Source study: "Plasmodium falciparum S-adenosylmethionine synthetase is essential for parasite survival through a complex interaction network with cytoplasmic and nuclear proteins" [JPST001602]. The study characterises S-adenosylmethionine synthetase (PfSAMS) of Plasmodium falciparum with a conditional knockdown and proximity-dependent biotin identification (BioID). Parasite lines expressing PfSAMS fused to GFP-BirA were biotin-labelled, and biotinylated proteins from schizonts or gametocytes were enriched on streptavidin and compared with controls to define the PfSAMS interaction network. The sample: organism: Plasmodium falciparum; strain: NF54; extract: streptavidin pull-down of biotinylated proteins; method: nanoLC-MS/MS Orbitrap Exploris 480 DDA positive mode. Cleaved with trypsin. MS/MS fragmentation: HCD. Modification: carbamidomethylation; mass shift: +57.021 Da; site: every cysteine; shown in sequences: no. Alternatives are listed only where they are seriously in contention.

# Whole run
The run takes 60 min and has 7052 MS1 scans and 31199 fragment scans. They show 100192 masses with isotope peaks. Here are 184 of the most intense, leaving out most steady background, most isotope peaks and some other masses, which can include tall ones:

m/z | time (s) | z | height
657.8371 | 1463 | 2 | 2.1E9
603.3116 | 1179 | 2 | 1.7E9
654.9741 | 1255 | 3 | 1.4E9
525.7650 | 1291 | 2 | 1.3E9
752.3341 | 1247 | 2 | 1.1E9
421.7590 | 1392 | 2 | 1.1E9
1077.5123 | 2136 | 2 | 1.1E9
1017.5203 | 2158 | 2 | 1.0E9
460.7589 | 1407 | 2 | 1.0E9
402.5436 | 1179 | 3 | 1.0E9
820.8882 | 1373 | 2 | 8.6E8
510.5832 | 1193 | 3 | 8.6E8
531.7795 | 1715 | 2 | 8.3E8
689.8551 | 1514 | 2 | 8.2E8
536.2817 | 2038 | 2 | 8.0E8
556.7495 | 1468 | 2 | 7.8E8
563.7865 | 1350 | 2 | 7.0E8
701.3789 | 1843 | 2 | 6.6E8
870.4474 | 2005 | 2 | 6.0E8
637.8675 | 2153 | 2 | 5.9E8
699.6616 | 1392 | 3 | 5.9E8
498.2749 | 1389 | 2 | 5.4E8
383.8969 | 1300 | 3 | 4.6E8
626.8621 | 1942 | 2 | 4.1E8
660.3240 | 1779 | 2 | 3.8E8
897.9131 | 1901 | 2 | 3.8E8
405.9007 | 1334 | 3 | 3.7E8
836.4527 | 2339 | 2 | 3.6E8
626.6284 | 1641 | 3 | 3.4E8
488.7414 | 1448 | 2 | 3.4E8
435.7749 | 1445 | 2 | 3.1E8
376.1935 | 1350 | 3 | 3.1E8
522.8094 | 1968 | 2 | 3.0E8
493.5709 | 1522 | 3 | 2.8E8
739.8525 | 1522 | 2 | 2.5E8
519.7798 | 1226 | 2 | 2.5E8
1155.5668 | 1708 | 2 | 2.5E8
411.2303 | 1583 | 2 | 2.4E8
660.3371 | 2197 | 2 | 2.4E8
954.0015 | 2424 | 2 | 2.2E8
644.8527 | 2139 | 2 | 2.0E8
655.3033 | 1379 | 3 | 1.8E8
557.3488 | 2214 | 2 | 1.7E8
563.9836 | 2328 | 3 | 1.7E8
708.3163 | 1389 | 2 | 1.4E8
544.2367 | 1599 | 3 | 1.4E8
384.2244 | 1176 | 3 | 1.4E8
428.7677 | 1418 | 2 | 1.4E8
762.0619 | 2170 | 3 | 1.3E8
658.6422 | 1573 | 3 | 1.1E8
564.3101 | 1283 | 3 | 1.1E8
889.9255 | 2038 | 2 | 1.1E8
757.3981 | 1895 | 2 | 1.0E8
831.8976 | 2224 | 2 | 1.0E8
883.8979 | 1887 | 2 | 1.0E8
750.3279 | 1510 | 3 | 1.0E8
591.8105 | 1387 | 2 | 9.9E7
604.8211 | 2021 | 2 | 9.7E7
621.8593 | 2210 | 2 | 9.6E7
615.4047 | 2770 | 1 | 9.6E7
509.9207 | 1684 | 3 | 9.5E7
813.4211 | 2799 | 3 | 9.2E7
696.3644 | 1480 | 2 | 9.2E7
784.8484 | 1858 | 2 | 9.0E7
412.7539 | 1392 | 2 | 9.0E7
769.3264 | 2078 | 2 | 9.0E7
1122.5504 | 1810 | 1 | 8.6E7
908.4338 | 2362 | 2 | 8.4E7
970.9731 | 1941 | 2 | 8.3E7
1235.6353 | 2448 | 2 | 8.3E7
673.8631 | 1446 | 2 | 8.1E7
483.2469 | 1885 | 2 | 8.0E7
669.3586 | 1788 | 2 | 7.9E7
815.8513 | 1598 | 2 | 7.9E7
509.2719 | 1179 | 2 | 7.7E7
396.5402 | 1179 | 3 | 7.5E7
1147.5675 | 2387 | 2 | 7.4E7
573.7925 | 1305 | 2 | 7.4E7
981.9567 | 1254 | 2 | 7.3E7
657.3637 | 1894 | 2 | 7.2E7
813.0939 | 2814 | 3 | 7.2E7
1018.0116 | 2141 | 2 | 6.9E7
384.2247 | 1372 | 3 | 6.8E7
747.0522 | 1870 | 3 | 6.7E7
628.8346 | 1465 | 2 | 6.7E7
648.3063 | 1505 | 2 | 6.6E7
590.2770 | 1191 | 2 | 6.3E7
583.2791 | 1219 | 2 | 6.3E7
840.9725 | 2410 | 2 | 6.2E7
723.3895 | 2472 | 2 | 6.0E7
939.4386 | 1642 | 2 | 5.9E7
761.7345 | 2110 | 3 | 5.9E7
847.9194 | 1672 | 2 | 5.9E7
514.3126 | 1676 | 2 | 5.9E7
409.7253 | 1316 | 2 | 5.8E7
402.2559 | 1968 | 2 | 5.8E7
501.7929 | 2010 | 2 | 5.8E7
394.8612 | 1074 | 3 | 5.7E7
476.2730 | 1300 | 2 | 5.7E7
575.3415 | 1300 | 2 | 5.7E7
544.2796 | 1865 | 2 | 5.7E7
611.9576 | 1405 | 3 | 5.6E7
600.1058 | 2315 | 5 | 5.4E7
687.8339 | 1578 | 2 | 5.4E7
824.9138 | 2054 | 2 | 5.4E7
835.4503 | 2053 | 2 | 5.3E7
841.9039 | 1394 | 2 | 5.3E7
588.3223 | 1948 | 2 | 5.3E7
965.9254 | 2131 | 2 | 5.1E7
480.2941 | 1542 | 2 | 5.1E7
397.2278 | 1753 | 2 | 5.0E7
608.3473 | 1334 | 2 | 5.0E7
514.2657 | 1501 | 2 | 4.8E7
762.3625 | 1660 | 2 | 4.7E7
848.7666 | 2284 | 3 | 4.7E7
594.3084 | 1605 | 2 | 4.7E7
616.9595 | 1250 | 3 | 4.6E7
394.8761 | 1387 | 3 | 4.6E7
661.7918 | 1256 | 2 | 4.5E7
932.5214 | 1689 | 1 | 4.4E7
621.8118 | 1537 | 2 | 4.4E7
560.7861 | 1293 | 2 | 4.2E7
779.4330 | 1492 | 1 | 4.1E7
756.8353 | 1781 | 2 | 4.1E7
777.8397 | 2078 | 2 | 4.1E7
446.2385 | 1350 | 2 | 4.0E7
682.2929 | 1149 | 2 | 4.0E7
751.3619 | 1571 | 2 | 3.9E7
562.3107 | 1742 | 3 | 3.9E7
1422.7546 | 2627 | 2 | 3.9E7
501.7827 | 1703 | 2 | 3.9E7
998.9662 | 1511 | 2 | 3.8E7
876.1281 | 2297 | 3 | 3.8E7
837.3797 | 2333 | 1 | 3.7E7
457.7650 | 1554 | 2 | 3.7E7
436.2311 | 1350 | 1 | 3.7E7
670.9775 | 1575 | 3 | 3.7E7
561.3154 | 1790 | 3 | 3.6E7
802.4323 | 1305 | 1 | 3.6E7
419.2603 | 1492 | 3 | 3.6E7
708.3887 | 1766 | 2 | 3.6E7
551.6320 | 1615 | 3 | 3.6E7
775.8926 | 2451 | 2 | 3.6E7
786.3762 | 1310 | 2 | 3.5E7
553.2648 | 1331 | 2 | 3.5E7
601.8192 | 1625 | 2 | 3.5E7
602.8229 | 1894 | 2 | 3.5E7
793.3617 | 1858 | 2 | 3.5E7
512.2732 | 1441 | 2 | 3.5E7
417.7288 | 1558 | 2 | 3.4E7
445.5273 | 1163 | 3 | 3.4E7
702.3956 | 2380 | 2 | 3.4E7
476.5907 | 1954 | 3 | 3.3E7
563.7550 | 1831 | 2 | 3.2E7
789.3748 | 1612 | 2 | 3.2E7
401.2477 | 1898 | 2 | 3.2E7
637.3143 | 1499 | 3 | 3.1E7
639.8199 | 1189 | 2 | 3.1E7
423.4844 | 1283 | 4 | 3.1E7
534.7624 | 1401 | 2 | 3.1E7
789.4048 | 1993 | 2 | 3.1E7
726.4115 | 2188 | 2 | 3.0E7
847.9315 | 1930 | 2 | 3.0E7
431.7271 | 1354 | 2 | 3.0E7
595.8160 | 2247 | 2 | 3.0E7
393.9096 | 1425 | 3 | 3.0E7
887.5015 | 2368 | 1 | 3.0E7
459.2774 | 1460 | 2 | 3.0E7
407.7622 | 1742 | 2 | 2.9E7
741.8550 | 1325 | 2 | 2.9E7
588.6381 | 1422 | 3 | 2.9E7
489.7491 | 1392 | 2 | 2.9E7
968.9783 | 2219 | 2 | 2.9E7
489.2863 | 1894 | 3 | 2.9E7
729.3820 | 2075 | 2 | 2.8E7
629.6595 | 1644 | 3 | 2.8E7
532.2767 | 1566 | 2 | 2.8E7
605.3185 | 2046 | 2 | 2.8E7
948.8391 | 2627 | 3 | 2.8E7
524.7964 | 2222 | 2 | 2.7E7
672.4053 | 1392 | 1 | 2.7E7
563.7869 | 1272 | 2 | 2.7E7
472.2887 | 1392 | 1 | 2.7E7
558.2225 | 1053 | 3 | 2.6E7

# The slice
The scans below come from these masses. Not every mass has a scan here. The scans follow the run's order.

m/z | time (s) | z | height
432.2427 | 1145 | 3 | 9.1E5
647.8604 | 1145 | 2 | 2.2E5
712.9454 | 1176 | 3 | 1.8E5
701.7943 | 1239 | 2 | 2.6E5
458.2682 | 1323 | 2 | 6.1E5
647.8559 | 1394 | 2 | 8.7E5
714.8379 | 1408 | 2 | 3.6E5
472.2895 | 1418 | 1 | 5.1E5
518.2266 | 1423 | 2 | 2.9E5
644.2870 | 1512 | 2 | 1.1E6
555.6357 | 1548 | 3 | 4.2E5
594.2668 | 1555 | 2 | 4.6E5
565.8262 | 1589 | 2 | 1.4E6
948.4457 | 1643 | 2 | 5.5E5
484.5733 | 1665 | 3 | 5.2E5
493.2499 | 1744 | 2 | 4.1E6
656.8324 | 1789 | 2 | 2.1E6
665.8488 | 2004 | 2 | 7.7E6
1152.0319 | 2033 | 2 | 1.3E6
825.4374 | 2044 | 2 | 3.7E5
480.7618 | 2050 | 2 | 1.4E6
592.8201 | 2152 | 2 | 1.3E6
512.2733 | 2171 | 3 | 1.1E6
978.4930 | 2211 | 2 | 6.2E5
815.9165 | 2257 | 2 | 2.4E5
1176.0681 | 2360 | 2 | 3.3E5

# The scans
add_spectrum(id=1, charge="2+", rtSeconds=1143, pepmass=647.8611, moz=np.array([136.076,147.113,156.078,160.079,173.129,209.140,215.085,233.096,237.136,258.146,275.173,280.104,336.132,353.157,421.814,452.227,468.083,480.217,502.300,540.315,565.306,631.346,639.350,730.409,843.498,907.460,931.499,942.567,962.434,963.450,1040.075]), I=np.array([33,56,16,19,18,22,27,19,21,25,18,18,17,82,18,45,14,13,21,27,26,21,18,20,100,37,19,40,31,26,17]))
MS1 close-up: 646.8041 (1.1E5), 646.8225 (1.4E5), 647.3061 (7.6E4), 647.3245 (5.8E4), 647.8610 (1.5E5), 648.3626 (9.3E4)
Ions assigned: y1 +K 147.11; y2 +Q 275.17; y4 +NI 502.30; y5 +E 631.35; y6 +V 730.41; y7 +I 843.50; y8 +V 942.57; y9++ +H 540.32; b3 +TNH 353.16; b4 +V 452.23; b5 +I 565.31; b8 +VEN 907.46; y2-NH3 258.15; b3-NH3 336.13; precursor-NH3++ 639.35; int. HV-CO 209.14; int. HV 237.14
Best candidate: TNHVIVENIQK - very high

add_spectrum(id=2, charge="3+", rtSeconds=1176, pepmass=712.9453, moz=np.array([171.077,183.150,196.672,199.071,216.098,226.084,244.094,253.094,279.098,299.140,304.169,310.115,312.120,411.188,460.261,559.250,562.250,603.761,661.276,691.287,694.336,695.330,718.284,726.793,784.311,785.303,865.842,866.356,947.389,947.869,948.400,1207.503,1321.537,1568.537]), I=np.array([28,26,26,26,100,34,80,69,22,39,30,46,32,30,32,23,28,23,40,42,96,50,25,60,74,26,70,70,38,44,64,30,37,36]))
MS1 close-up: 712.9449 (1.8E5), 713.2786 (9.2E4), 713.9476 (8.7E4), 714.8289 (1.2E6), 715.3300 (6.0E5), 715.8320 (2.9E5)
Ions assigned: y4 562.25; y5 +E 691.29; y9++ 603.76; y10 +D 1321.54; y10++ 661.28; y11++ +M 726.79; y12++ +D 784.31; y13++ +Y 865.84; b2 +NE 244.09; y11-NH3++ 718.28; b2-H2O 226.08; a2 216.10; int. YD 279.10
Best candidate: NEYYDMDEEEKEEEER - very high

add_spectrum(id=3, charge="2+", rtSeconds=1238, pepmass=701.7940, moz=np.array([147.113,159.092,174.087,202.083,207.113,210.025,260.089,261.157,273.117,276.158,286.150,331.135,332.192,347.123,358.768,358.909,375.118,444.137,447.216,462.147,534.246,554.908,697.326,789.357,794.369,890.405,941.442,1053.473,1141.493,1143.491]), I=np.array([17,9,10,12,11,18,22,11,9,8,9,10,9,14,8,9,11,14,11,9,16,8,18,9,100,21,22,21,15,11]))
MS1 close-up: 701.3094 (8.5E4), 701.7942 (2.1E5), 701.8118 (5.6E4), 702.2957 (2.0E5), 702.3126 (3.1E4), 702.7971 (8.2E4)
Ions assigned: y1 +K 147.11; y2 +N 261.16; y3 +A 332.19; y4 +D 447.22; y5 +S 534.25; y6 +Y 697.33; y7 +P 794.37; y8 +F 941.44; y10 +SD 1143.49; b3 +SGD 260.09; b4 +S 347.12; b5 +D 462.15; b5-H2O 444.14; int. GDSD 375.12
Best candidate: SGDSDFPYSDANK - very high

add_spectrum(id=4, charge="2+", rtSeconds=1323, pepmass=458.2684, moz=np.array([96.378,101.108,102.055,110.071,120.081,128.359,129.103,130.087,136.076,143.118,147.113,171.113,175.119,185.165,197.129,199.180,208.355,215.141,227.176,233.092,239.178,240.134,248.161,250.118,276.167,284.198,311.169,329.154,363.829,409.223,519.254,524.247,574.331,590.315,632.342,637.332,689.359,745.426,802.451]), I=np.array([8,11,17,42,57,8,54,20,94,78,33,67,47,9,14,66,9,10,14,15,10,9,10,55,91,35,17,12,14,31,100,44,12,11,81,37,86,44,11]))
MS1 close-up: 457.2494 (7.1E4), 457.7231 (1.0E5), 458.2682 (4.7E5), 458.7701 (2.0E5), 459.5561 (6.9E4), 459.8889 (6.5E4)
Ions assigned: y1 +R 175.12; y2 +T 276.17; y5 +GAD 519.25; y6 +L 632.34; y7 +I 745.43; b2 +AV 171.11; b3 +I 284.20; a2 143.12
Best candidate: AVILGADTR - very high

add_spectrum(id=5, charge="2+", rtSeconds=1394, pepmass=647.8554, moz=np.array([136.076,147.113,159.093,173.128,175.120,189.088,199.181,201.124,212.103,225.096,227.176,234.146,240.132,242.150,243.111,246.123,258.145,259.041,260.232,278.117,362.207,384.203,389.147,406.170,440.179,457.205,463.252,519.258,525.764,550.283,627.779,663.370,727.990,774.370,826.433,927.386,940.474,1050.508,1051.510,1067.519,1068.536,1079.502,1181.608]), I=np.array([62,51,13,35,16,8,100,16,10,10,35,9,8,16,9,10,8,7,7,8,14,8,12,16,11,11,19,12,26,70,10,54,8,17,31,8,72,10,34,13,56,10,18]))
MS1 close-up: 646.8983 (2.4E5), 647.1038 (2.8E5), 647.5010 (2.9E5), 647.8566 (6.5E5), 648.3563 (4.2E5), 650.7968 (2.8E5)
Ions assigned: y1 +K 147.11; y3 +SQ 362.21; y4 +T 463.25; y5 +S 550.28; y6 +I 663.37; y7 +Y 826.43; y8 +N 940.47; y9 +Q 1068.54; y10 +L 1181.61; b2 +IL 227.18; y2-NH3 258.15; y9-NH3 1051.51; y9-H2O++ 525.76; a2 199.18; int. IS-CO 173.13; int. ST 189.09; int. IS 201.12; int. LQ 242.15; int. QN 243.11; int. QNY 406.17; int. LQNY 519.26; immonium Y 136.08
Best candidate: ILQNYISTSQK - very high

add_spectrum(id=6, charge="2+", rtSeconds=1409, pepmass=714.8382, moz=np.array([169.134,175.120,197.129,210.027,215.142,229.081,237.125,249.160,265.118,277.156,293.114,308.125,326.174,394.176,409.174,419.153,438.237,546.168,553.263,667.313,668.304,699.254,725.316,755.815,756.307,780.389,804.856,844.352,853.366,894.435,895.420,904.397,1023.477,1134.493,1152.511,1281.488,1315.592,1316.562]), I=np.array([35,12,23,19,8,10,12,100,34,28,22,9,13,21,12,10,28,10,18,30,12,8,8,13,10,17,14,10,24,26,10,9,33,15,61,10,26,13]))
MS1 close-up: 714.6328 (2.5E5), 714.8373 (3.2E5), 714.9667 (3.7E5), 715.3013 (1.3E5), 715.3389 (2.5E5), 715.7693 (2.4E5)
Ions assigned: y4 438.24; y5 +N[+0.9840] 553.26; y6 +N 667.31; y7 +L 780.39; y8 +N 894.44; y9 +E 1023.48; y10 +E 1152.51; y11 +Y 1315.59; b2 +IY 277.16; a2 249.16; int. YE-CO 265.12; int. YE 293.11
Best candidate: IYEENLNN[+0.9840]GSFK - very high

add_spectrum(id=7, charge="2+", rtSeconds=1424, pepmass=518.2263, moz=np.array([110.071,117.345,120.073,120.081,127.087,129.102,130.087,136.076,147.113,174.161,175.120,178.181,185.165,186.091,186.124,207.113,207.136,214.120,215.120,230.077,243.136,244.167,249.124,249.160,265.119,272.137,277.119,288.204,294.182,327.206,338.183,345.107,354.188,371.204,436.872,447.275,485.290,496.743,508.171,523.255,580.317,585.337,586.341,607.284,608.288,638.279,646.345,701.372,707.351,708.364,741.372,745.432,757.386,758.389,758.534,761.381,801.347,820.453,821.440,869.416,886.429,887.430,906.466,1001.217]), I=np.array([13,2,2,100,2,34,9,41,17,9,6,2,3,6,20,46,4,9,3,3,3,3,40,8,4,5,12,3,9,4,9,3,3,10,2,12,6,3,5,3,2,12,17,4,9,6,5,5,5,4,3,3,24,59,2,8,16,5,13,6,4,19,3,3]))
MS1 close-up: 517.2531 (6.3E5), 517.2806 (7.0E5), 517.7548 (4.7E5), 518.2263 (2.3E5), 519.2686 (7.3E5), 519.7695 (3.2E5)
Ions assigned: y1 +K 147.11; y2 +F 294.18; y4 +ND 523.26; y5 +D 638.28; y6 +Y 801.35; y1-H2O 129.10; y1-NH3 130.09; a2 207.11; int. DND 345.11; int. YDND 508.17; immonium F 120.08; immonium Y 136.08
Best candidate: SFYDNDFK - high

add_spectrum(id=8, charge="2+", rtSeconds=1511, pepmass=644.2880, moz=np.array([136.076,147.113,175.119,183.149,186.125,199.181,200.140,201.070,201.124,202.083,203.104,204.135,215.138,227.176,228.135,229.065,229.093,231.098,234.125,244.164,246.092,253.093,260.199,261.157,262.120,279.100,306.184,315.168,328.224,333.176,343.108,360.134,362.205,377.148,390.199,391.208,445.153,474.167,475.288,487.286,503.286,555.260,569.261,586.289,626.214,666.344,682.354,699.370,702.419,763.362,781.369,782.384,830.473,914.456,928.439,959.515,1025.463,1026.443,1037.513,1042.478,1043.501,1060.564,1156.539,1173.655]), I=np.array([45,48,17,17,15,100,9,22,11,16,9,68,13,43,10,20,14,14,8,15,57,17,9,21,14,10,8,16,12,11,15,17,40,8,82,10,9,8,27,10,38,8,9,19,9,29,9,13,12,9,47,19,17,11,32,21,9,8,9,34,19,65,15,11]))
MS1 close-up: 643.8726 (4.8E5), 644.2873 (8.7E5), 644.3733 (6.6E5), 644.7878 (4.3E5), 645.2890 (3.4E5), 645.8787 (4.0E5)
Ions assigned: y1 +K 147.11; y2 +G 204.14; y3 +E 333.18; y4 +G 390.20; y5 +I 503.29; y6 +Y 666.34; y7 +D 781.37; y8 +F 928.44; y9 +N 1042.48; y10 +N 1156.54; b2 +MN 246.09; b3 +N 360.13; y2-H2O 186.13; y3-H2O 315.17; y7-H2O 763.36; y9-NH3 1025.46; b2-NH3 229.07; b3-NH3 343.11; int. NN 229.09; int. NF-CO 234.13; int. NF 262.12; int. DY 279.10; int. NFD 377.15; immonium Y 136.08
Best candidate: MNNFDYIGEGK - very high
Further peaks fit a co-eluting peptide: ILTEQNIITNK, charge 2, m/z 643.87; its peaks: b2 227.18; y2 261.16; b3 328.22; y3 362.21; y4 475.29; b6 699.37; y6 702.42; y7 830.47; y8 959.52; y9 1060.56; y10 1173.66

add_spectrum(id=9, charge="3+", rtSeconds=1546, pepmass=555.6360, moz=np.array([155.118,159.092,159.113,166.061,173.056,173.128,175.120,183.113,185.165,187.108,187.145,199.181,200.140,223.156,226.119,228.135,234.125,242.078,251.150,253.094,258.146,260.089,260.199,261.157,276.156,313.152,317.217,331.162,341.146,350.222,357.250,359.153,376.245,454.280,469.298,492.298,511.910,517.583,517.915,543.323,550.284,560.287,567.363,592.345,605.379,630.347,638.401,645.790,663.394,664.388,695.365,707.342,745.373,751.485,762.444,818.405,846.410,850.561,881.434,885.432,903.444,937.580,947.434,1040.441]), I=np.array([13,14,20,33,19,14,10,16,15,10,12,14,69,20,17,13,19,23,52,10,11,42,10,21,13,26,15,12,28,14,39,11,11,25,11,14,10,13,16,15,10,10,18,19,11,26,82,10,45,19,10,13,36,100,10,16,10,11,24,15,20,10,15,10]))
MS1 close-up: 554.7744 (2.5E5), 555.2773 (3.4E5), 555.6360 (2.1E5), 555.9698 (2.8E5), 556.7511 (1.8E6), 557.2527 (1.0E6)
Ions assigned: y2 +LK 260.20; y3 +P 357.25; y5 +GE 543.32; y6 +S 630.35; y7 +D 745.37; y8 +T 846.41; y9 +G 903.44; b3 +LVH 350.22; b5 +IE 592.35; b6 +A 663.39; b7 +V 762.44; y9-H2O 885.43; a2 185.17; int. AVG 228.14; int. DSG-H2O 242.08; int. VGT 258.15; int. DSG 260.09
Best candidate: LVHIEAVGTDSGEPLK - high

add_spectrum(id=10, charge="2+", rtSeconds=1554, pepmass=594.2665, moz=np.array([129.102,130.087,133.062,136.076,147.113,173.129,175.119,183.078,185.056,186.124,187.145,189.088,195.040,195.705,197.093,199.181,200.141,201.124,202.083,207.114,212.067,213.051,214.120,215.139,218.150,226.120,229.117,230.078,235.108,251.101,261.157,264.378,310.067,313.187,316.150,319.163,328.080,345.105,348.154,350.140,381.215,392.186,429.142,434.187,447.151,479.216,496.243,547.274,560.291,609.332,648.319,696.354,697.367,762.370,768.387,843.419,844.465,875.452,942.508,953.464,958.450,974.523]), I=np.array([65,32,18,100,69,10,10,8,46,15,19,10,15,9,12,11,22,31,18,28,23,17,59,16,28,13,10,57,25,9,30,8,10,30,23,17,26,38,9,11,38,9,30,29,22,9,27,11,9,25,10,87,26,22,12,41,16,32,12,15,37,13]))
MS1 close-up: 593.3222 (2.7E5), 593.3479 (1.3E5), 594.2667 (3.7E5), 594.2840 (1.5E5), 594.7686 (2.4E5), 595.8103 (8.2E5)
Ions assigned: y1 +K 147.11; y2 +A 218.15; y3 +Y 381.22; y4 +D 496.24; y5 +L 609.33; y6 +S 696.35; y7 +F 843.42; y8 +D 958.45; b2 +DN 230.08; b3 +D 345.11; y1-H2O 129.10; y1-NH3 130.09; y2-H2O 200.14; y2-NH3 201.12; y4-NH3 479.22; b2-H2O 212.07; b2-NH3 213.05; b3-NH3 328.08; a2 202.08; int. FS-CO 207.11; int. LD 229.12; int. FS 235.11; int. SLD 316.15; immonium Y 136.08
Best candidate: DNDFSLDYAK - very high

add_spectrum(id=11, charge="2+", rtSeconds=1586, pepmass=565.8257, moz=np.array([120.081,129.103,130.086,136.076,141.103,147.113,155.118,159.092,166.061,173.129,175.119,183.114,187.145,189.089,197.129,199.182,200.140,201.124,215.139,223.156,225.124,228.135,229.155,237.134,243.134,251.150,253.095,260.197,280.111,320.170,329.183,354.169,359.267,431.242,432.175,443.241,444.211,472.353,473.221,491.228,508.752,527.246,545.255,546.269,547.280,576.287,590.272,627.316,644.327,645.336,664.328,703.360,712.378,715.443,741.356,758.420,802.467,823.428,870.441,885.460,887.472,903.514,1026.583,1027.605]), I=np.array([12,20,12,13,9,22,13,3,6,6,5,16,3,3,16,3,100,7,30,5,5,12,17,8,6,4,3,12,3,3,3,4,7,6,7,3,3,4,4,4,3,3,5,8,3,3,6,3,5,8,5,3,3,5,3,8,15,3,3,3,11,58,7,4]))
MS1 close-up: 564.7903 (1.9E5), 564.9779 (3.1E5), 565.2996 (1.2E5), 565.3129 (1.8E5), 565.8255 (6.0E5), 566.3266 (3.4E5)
Ions assigned: y1 +K 147.11; y2 +L 260.20; y3 +V 359.27; y4 +L 472.35; y6 +NE 715.44; y7 +S 802.47; y8 +T 903.51; b2 +NI 228.14; b3 +T 329.18; y1-H2O 129.10; y1-NH3 130.09; a2 200.14; int. IT-CO 187.15; int. TS 189.09; int. IT-H2O 197.13; int. IT 215.14; int. EL-H2O 225.12; int. EL 243.13; int. TSNE 432.18; int. SNEL 444.21
Best candidate: NITSNELVLK - very high

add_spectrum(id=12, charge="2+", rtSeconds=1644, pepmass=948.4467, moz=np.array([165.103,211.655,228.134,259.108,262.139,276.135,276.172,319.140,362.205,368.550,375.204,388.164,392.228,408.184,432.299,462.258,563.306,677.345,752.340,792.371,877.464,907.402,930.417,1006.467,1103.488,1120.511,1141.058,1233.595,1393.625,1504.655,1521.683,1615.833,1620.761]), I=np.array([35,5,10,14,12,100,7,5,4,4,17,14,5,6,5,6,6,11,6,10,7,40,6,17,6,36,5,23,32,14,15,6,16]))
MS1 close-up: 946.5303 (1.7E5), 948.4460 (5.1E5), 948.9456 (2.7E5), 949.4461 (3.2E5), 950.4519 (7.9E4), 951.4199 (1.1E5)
Ions assigned: y2 +DK 262.14; y4 +TV 462.26; y5 +T 563.31; y6 +N 677.35; y7 +D 792.37; y8 +D 907.40; y9 +V 1006.47; y10 +N 1120.51; y11 +L 1233.60; y12 +C 1393.63; y13 +Q 1521.68; y14 +V 1620.76; b2 +FQ 276.14; b3 +V 375.20; y10-NH3 1103.49; y13-NH3 1504.66; y13-H2O++ 752.34; b2-NH3 259.11; int. QV 228.13; int. VQC 388.16
Best candidate: FQVQCLNVDDNTTVDK - very high

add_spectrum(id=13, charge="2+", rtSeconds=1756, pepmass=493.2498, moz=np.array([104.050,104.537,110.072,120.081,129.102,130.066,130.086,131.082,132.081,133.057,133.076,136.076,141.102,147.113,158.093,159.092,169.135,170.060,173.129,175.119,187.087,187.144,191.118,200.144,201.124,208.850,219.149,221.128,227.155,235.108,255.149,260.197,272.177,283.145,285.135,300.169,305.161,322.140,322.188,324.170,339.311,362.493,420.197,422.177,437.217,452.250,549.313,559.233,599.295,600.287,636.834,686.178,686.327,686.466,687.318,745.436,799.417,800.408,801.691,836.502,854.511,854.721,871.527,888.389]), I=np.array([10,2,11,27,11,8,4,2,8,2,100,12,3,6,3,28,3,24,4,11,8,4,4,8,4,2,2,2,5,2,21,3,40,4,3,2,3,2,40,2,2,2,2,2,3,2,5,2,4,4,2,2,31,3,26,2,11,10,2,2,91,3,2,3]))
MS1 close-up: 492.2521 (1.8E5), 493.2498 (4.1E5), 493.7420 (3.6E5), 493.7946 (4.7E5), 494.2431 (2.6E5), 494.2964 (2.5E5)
Ions assigned: y1 +R 175.12; y2 +F 322.19; y4 +YN 599.30; y5 +S 686.33; y6 +I 799.42; b2 +WI 300.17; y1-NH3 158.09; y2-NH3 305.16; a2 272.18; immonium F 120.08; immonium Y 136.08; immonium W 159.09
Best candidate: WISYNFR - very high

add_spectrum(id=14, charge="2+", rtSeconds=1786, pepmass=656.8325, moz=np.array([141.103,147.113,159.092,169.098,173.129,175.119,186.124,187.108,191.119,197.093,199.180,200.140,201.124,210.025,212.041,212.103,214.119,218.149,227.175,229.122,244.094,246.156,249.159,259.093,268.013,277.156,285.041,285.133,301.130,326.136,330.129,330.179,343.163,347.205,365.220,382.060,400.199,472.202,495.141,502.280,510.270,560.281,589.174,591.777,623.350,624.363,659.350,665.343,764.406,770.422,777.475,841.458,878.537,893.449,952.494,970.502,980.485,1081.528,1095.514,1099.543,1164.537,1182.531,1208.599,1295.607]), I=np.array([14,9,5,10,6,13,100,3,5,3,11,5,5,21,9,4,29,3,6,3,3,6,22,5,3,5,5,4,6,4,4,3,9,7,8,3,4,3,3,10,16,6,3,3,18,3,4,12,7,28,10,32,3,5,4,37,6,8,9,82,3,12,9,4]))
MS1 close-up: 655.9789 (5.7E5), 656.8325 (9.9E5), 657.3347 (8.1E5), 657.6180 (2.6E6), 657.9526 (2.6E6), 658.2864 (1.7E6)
Ions assigned: y1 +R 175.12; y2 +A 246.16; y3 +T 347.21; y4 +Y 510.27; y5 +L 623.35; y6 +F 770.42; y7 +A 841.46; y8 +E 970.50; y9 +E 1099.54; b2 +NV 214.12; b3 +E 343.16; b4 +E 472.20; y3-NH3 330.18; y8-H2O 952.49; y9-H2O 1081.53; b2-NH3 197.09; b3-NH3 326.14; a2 186.12; int. LY-CO 249.16; int. EE 259.09; int. LY 277.16; int. EEA 330.13
Best candidate: NVEEAFLYTAR - very high

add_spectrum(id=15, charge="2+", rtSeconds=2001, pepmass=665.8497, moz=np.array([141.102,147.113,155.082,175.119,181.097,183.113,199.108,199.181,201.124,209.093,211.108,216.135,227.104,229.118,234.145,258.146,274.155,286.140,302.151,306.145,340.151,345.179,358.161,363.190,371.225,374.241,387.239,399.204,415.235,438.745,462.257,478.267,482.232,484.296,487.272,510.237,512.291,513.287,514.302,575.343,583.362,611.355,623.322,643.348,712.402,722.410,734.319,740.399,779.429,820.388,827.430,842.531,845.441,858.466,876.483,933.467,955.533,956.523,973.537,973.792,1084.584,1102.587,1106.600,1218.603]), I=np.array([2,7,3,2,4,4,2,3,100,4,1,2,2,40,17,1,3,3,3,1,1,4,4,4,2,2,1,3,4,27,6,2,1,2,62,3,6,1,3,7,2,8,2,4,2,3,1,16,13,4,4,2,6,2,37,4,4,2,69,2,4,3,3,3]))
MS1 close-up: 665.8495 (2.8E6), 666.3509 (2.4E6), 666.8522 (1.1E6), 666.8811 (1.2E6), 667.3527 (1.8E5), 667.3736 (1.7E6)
Ions assigned: y1 +K 147.11; y2 +S 234.15; y3 +E 363.19; y4 +V 462.26; y5 +L 575.34; y6 +F 722.41; y7 +G 779.43; y8 +P 876.48; y8++ 438.75; y9 +P 973.54; y9++ 487.27; y10 +E 1102.59; b2 +DL 229.12; b3 +E 358.16; y2-H2O 216.14; y3-H2O 345.18; y8-H2O 858.47; y9-H2O 955.53; y9-H2O++ 478.27; b2-H2O 211.11; b3-H2O 340.15; a2 201.12; int. PG 155.08; int. EP-CO 199.11; int. EP-H2O 209.09; int. EP 227.10; int. PGF 302.15; int. PPGF 399.20; int. PGFL 415.24; int. PPGFL 512.29; int. PGFLV 514.30; int. PPGFLV 611.36; int. PGFLVE 643.35
Best candidate: DLEPPGFLVESK - very high

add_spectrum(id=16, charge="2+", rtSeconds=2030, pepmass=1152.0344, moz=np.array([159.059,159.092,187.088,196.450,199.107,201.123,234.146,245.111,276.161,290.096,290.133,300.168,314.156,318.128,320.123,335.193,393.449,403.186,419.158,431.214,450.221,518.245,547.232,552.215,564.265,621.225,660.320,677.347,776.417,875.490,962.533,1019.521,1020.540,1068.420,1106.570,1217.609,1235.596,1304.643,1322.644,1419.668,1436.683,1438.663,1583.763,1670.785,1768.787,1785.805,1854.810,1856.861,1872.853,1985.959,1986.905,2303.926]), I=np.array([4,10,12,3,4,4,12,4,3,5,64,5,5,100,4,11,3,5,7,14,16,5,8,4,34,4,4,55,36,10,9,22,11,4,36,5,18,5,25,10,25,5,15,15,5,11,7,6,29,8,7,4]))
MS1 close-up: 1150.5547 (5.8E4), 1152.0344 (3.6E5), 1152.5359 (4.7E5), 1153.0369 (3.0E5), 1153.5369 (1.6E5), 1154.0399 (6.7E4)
Ions assigned: y2 +SK 234.15; y3 +T 335.19; y4 +D 450.22; y5 +N 564.27; y6 +L 677.35; y7 +V 776.42; y8 +V 875.49; y9 +S 962.53; y11 +SG 1106.57; y12 +E 1235.60; y13 +S 1322.64; y14 +N 1436.68; y15 +F 1583.76; y16 +S 1670.79; y17 +D 1785.81; y18 +S 1872.85; y19 +I 1985.96; b2 +MW 318.13; b3 +I 431.21; b4 +S 518.25; y5-NH3 547.23; y6-NH3 660.32; y12-H2O 1217.61; y13-H2O 1304.64; y14-NH3 1419.67; y17-NH3 1768.79; a2 290.13; int. IS 201.12; int. ISDS 403.19; immonium W 159.09
Best candidate: MWISDSFNSESGSVVLNDTSK - very high

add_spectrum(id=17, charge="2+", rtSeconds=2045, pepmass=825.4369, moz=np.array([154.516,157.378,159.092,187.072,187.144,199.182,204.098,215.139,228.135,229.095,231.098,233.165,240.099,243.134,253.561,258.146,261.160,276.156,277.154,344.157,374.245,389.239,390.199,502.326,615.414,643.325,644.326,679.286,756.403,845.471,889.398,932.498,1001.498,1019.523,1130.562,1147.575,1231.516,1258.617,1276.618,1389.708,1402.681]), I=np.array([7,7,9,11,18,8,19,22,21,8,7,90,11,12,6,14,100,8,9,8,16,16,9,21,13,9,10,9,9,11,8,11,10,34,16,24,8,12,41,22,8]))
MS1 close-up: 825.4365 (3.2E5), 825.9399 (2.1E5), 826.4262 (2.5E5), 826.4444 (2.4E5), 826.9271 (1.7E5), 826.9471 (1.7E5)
Ions assigned: y2 +EK 276.16; y3 +L 389.24; y4 +L 502.33; y5 +L 615.41; y7 +DD 845.47; y8 +S 932.50; y9 +S 1019.52; y10 +Q 1147.58; y11 +E 1276.62; y12 +I 1389.71; b2 +IF 261.16; b3 +I 374.25; y2-H2O 258.15; y9-H2O 1001.50; y10-NH3 1130.56; y11-H2O 1258.62; a2 233.17; int. IE-CO 215.14; int. IE 243.13
Best candidate: IFIEQSSDDLLLEK - very high

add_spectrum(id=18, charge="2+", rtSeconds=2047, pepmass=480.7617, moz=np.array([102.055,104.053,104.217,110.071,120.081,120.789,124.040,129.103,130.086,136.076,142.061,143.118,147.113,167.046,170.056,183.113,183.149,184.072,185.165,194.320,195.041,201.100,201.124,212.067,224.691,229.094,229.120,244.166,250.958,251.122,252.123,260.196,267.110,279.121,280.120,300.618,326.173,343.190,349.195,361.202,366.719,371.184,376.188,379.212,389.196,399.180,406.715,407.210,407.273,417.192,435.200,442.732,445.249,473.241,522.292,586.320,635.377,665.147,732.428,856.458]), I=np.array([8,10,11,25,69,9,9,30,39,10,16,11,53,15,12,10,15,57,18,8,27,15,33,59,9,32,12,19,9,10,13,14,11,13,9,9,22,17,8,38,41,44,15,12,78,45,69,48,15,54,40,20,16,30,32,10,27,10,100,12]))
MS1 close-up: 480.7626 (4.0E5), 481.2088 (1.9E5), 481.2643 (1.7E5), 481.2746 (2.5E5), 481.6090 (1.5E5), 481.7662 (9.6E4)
Ions assigned: y1 +K 147.11; y2 +L 260.20; y4 +DF 522.29; y5 +L 635.38; y6 +P 732.43; y6++ 366.72; b2 +NN 229.09; y1-H2O 129.10; y1-NH3 130.09; b2-NH3 212.07; a2 201.10; int. PLD 326.17; int. LDF 376.19; int. PLDF 473.24; immonium F 120.08
Best candidate: NNPLDFLK - very high

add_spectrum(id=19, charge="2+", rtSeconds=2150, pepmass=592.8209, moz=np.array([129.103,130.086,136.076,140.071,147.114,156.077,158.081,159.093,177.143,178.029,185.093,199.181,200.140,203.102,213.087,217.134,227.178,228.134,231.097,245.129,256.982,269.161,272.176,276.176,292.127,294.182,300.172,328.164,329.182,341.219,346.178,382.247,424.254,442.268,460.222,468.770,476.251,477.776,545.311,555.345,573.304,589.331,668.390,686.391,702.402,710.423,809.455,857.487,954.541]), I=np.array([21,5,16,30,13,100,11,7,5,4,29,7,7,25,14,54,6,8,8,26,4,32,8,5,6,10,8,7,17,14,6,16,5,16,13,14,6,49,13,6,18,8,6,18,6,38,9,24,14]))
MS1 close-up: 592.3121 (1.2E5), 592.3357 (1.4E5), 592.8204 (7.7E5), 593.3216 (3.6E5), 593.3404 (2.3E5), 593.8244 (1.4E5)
Ions assigned: y1 +H 156.08; y2 +I 269.16; y3 +L 382.25; y6 +TNI 710.42; y7 +F 857.49; y8 +P 954.54; y8++ 477.78; b2 +ET 231.10; y8-H2O++ 468.77; b2-H2O 213.09; a2 203.10; int. IL-CO 199.18; int. NI-CO 200.14; int. PF-CO 217.13; int. IL 227.18; int. NI 228.13; int. PF 245.13; int. TPF-H2O 328.16; int. TNI 329.18; int. NIL 341.22; int. TPF 346.18; int. TNIL 442.27; int. PFTN 460.22; int. FTNI 476.25; int. PFTNI 573.30; int. PFTNIL 686.39
Best candidate: ETPFTNILIH - very high

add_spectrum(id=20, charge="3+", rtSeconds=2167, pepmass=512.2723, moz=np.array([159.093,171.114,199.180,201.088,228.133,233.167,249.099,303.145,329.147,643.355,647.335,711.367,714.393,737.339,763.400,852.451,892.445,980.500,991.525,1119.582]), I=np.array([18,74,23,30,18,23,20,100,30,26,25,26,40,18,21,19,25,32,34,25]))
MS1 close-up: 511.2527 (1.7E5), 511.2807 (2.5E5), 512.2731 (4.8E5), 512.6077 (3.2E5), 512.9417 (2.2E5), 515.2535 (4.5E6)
Ions assigned: y2 +HF 303.15; y5 +LVQ 643.36; y6 +A 714.39; y8 +EH 980.50; y11++ +AEI 647.34; y13++ +GA 711.37; b2 +LG 171.11; b9 892.45; int. AE 201.09; int. VQ 228.13; int. GAAE 329.15
Best candidate: LGAAEIEHALVQHF - very high

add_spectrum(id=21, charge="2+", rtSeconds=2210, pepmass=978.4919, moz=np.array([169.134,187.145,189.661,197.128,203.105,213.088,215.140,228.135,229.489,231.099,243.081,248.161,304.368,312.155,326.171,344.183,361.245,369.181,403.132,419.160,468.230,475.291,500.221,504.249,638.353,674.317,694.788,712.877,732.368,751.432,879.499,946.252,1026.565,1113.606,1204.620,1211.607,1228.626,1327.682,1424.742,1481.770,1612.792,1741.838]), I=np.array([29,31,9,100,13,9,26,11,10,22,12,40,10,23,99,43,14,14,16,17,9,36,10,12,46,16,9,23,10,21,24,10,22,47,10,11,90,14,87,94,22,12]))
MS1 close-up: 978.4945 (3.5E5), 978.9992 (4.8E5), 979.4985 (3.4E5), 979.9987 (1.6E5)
Ions assigned: y2 +TK 248.16; y3 +I 361.25; y4 +N 475.29; y5 +Y 638.35; y6 +L 751.43; y7 +Q 879.50; y8 +F 1026.57; y9 +S 1113.61; y10 +D 1228.63; y11 +V 1327.68; y12 +P 1424.74; y12++ 712.88; y13 +G 1481.77; y14 +M 1612.79; y15 +E 1741.84; b2 +IT 215.14; b3 +E 344.18; y10-NH3 1211.61; b2-H2O 197.13; b3-H2O 326.17; a2 187.15; int. TE-CO 203.11; int. TE-H2O 213.09; int. NI 228.14; int. TE 231.10; int. PVD 312.16; int. GPVD 369.18; int. TEMG 419.16; int. PVDSFQ 674.32
Best candidate: ITEMGPVDSFQLYNITK - very high

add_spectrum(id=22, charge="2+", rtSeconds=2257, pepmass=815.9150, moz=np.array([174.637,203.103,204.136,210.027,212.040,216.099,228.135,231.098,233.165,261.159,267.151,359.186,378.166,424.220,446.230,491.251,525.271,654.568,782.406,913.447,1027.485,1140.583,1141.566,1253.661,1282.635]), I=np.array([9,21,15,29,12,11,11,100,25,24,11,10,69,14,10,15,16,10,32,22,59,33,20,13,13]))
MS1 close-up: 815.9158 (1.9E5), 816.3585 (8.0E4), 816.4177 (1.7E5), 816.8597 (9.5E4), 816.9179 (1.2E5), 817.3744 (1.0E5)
Ions assigned: y3 +NYK 424.22; y4 +T 525.27; y7 +SGL 782.41; y8 +M 913.45; y9 +N 1027.49; y10 +I 1140.58; y11 +L 1253.66; b2 +TE 231.10; b3 +F 378.17; b4 +L 491.25; a2 203.10; int. TN 216.10; int. IN 228.14; int. FL-CO 233.17; int. FL 261.16
Best candidate: TEFLINMSGLTNYK - very high

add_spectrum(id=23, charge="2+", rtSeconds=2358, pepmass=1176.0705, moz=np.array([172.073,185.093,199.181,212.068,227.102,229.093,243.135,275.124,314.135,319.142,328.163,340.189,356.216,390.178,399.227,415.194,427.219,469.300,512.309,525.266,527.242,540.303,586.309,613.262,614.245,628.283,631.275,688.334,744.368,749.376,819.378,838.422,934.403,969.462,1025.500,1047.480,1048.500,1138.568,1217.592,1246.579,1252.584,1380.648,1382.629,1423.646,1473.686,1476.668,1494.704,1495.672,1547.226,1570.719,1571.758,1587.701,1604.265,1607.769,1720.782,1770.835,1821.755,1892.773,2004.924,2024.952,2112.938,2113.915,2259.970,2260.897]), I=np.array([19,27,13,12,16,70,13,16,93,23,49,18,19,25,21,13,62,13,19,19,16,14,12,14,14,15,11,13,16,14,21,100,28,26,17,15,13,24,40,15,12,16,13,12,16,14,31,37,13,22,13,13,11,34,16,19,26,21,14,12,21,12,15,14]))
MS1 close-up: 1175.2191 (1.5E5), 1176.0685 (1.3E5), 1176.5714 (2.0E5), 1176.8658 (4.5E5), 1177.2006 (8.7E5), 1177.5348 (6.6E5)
Ions assigned: y4 525.27; y5 +Y 688.33; y6 +M 819.38; y7 +D 934.40; y8 +I 1047.48; y10 +GI 1217.59; y11 +Y 1380.65; y12 +N 1494.70; y13 +I 1607.77; b2 +NN 229.09; b3 +V 328.16; b4 +S 415.19; b6 +SE 631.28; y12-H2O 1476.67; b2-NH3 212.07; b6-H2O 613.26; b6-NH3 614.25; int. GIID 399.23
Best candidate: NNVSSEIINYGIIDMYTYNK - very high

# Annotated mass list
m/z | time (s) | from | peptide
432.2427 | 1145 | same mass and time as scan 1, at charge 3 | TNHVIVENIQK
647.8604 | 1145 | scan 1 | TNHVIVENIQK
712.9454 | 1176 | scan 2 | NEYYDMDEEEKEEEER
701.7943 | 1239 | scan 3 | SGDSDFPYSDANK
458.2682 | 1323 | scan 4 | AVILGADTR
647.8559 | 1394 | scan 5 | ILQNYISTSQK
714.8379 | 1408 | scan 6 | IYEENLNN[+0.9840]GSFK
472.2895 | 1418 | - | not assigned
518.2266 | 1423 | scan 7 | SFYDNDFK
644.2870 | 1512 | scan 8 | MNNFDYIGEGK
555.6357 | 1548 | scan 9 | LVHIEAVGTDSGEPLK
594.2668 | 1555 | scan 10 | DNDFSLDYAK
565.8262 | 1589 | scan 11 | NITSNELVLK
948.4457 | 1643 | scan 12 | FQVQCLNVDDNTTVDK
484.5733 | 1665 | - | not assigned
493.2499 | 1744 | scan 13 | WISYNFR
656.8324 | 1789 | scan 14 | NVEEAFLYTAR
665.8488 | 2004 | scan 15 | DLEPPGFLVESK
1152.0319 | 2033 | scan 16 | MWISDSFNSESGSVVLNDTSK
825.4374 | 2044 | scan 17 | IFIEQSSDDLLLEK
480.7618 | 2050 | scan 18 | NNPLDFLK
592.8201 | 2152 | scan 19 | ETPFTNILIH
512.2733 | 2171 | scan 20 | LGAAEIEHALVQHF
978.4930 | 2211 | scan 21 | ITEMGPVDSFQLYNITK
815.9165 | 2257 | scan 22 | TEFLINMSGLTNYK
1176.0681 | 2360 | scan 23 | NNVSSEIINYGIIDMYTYNK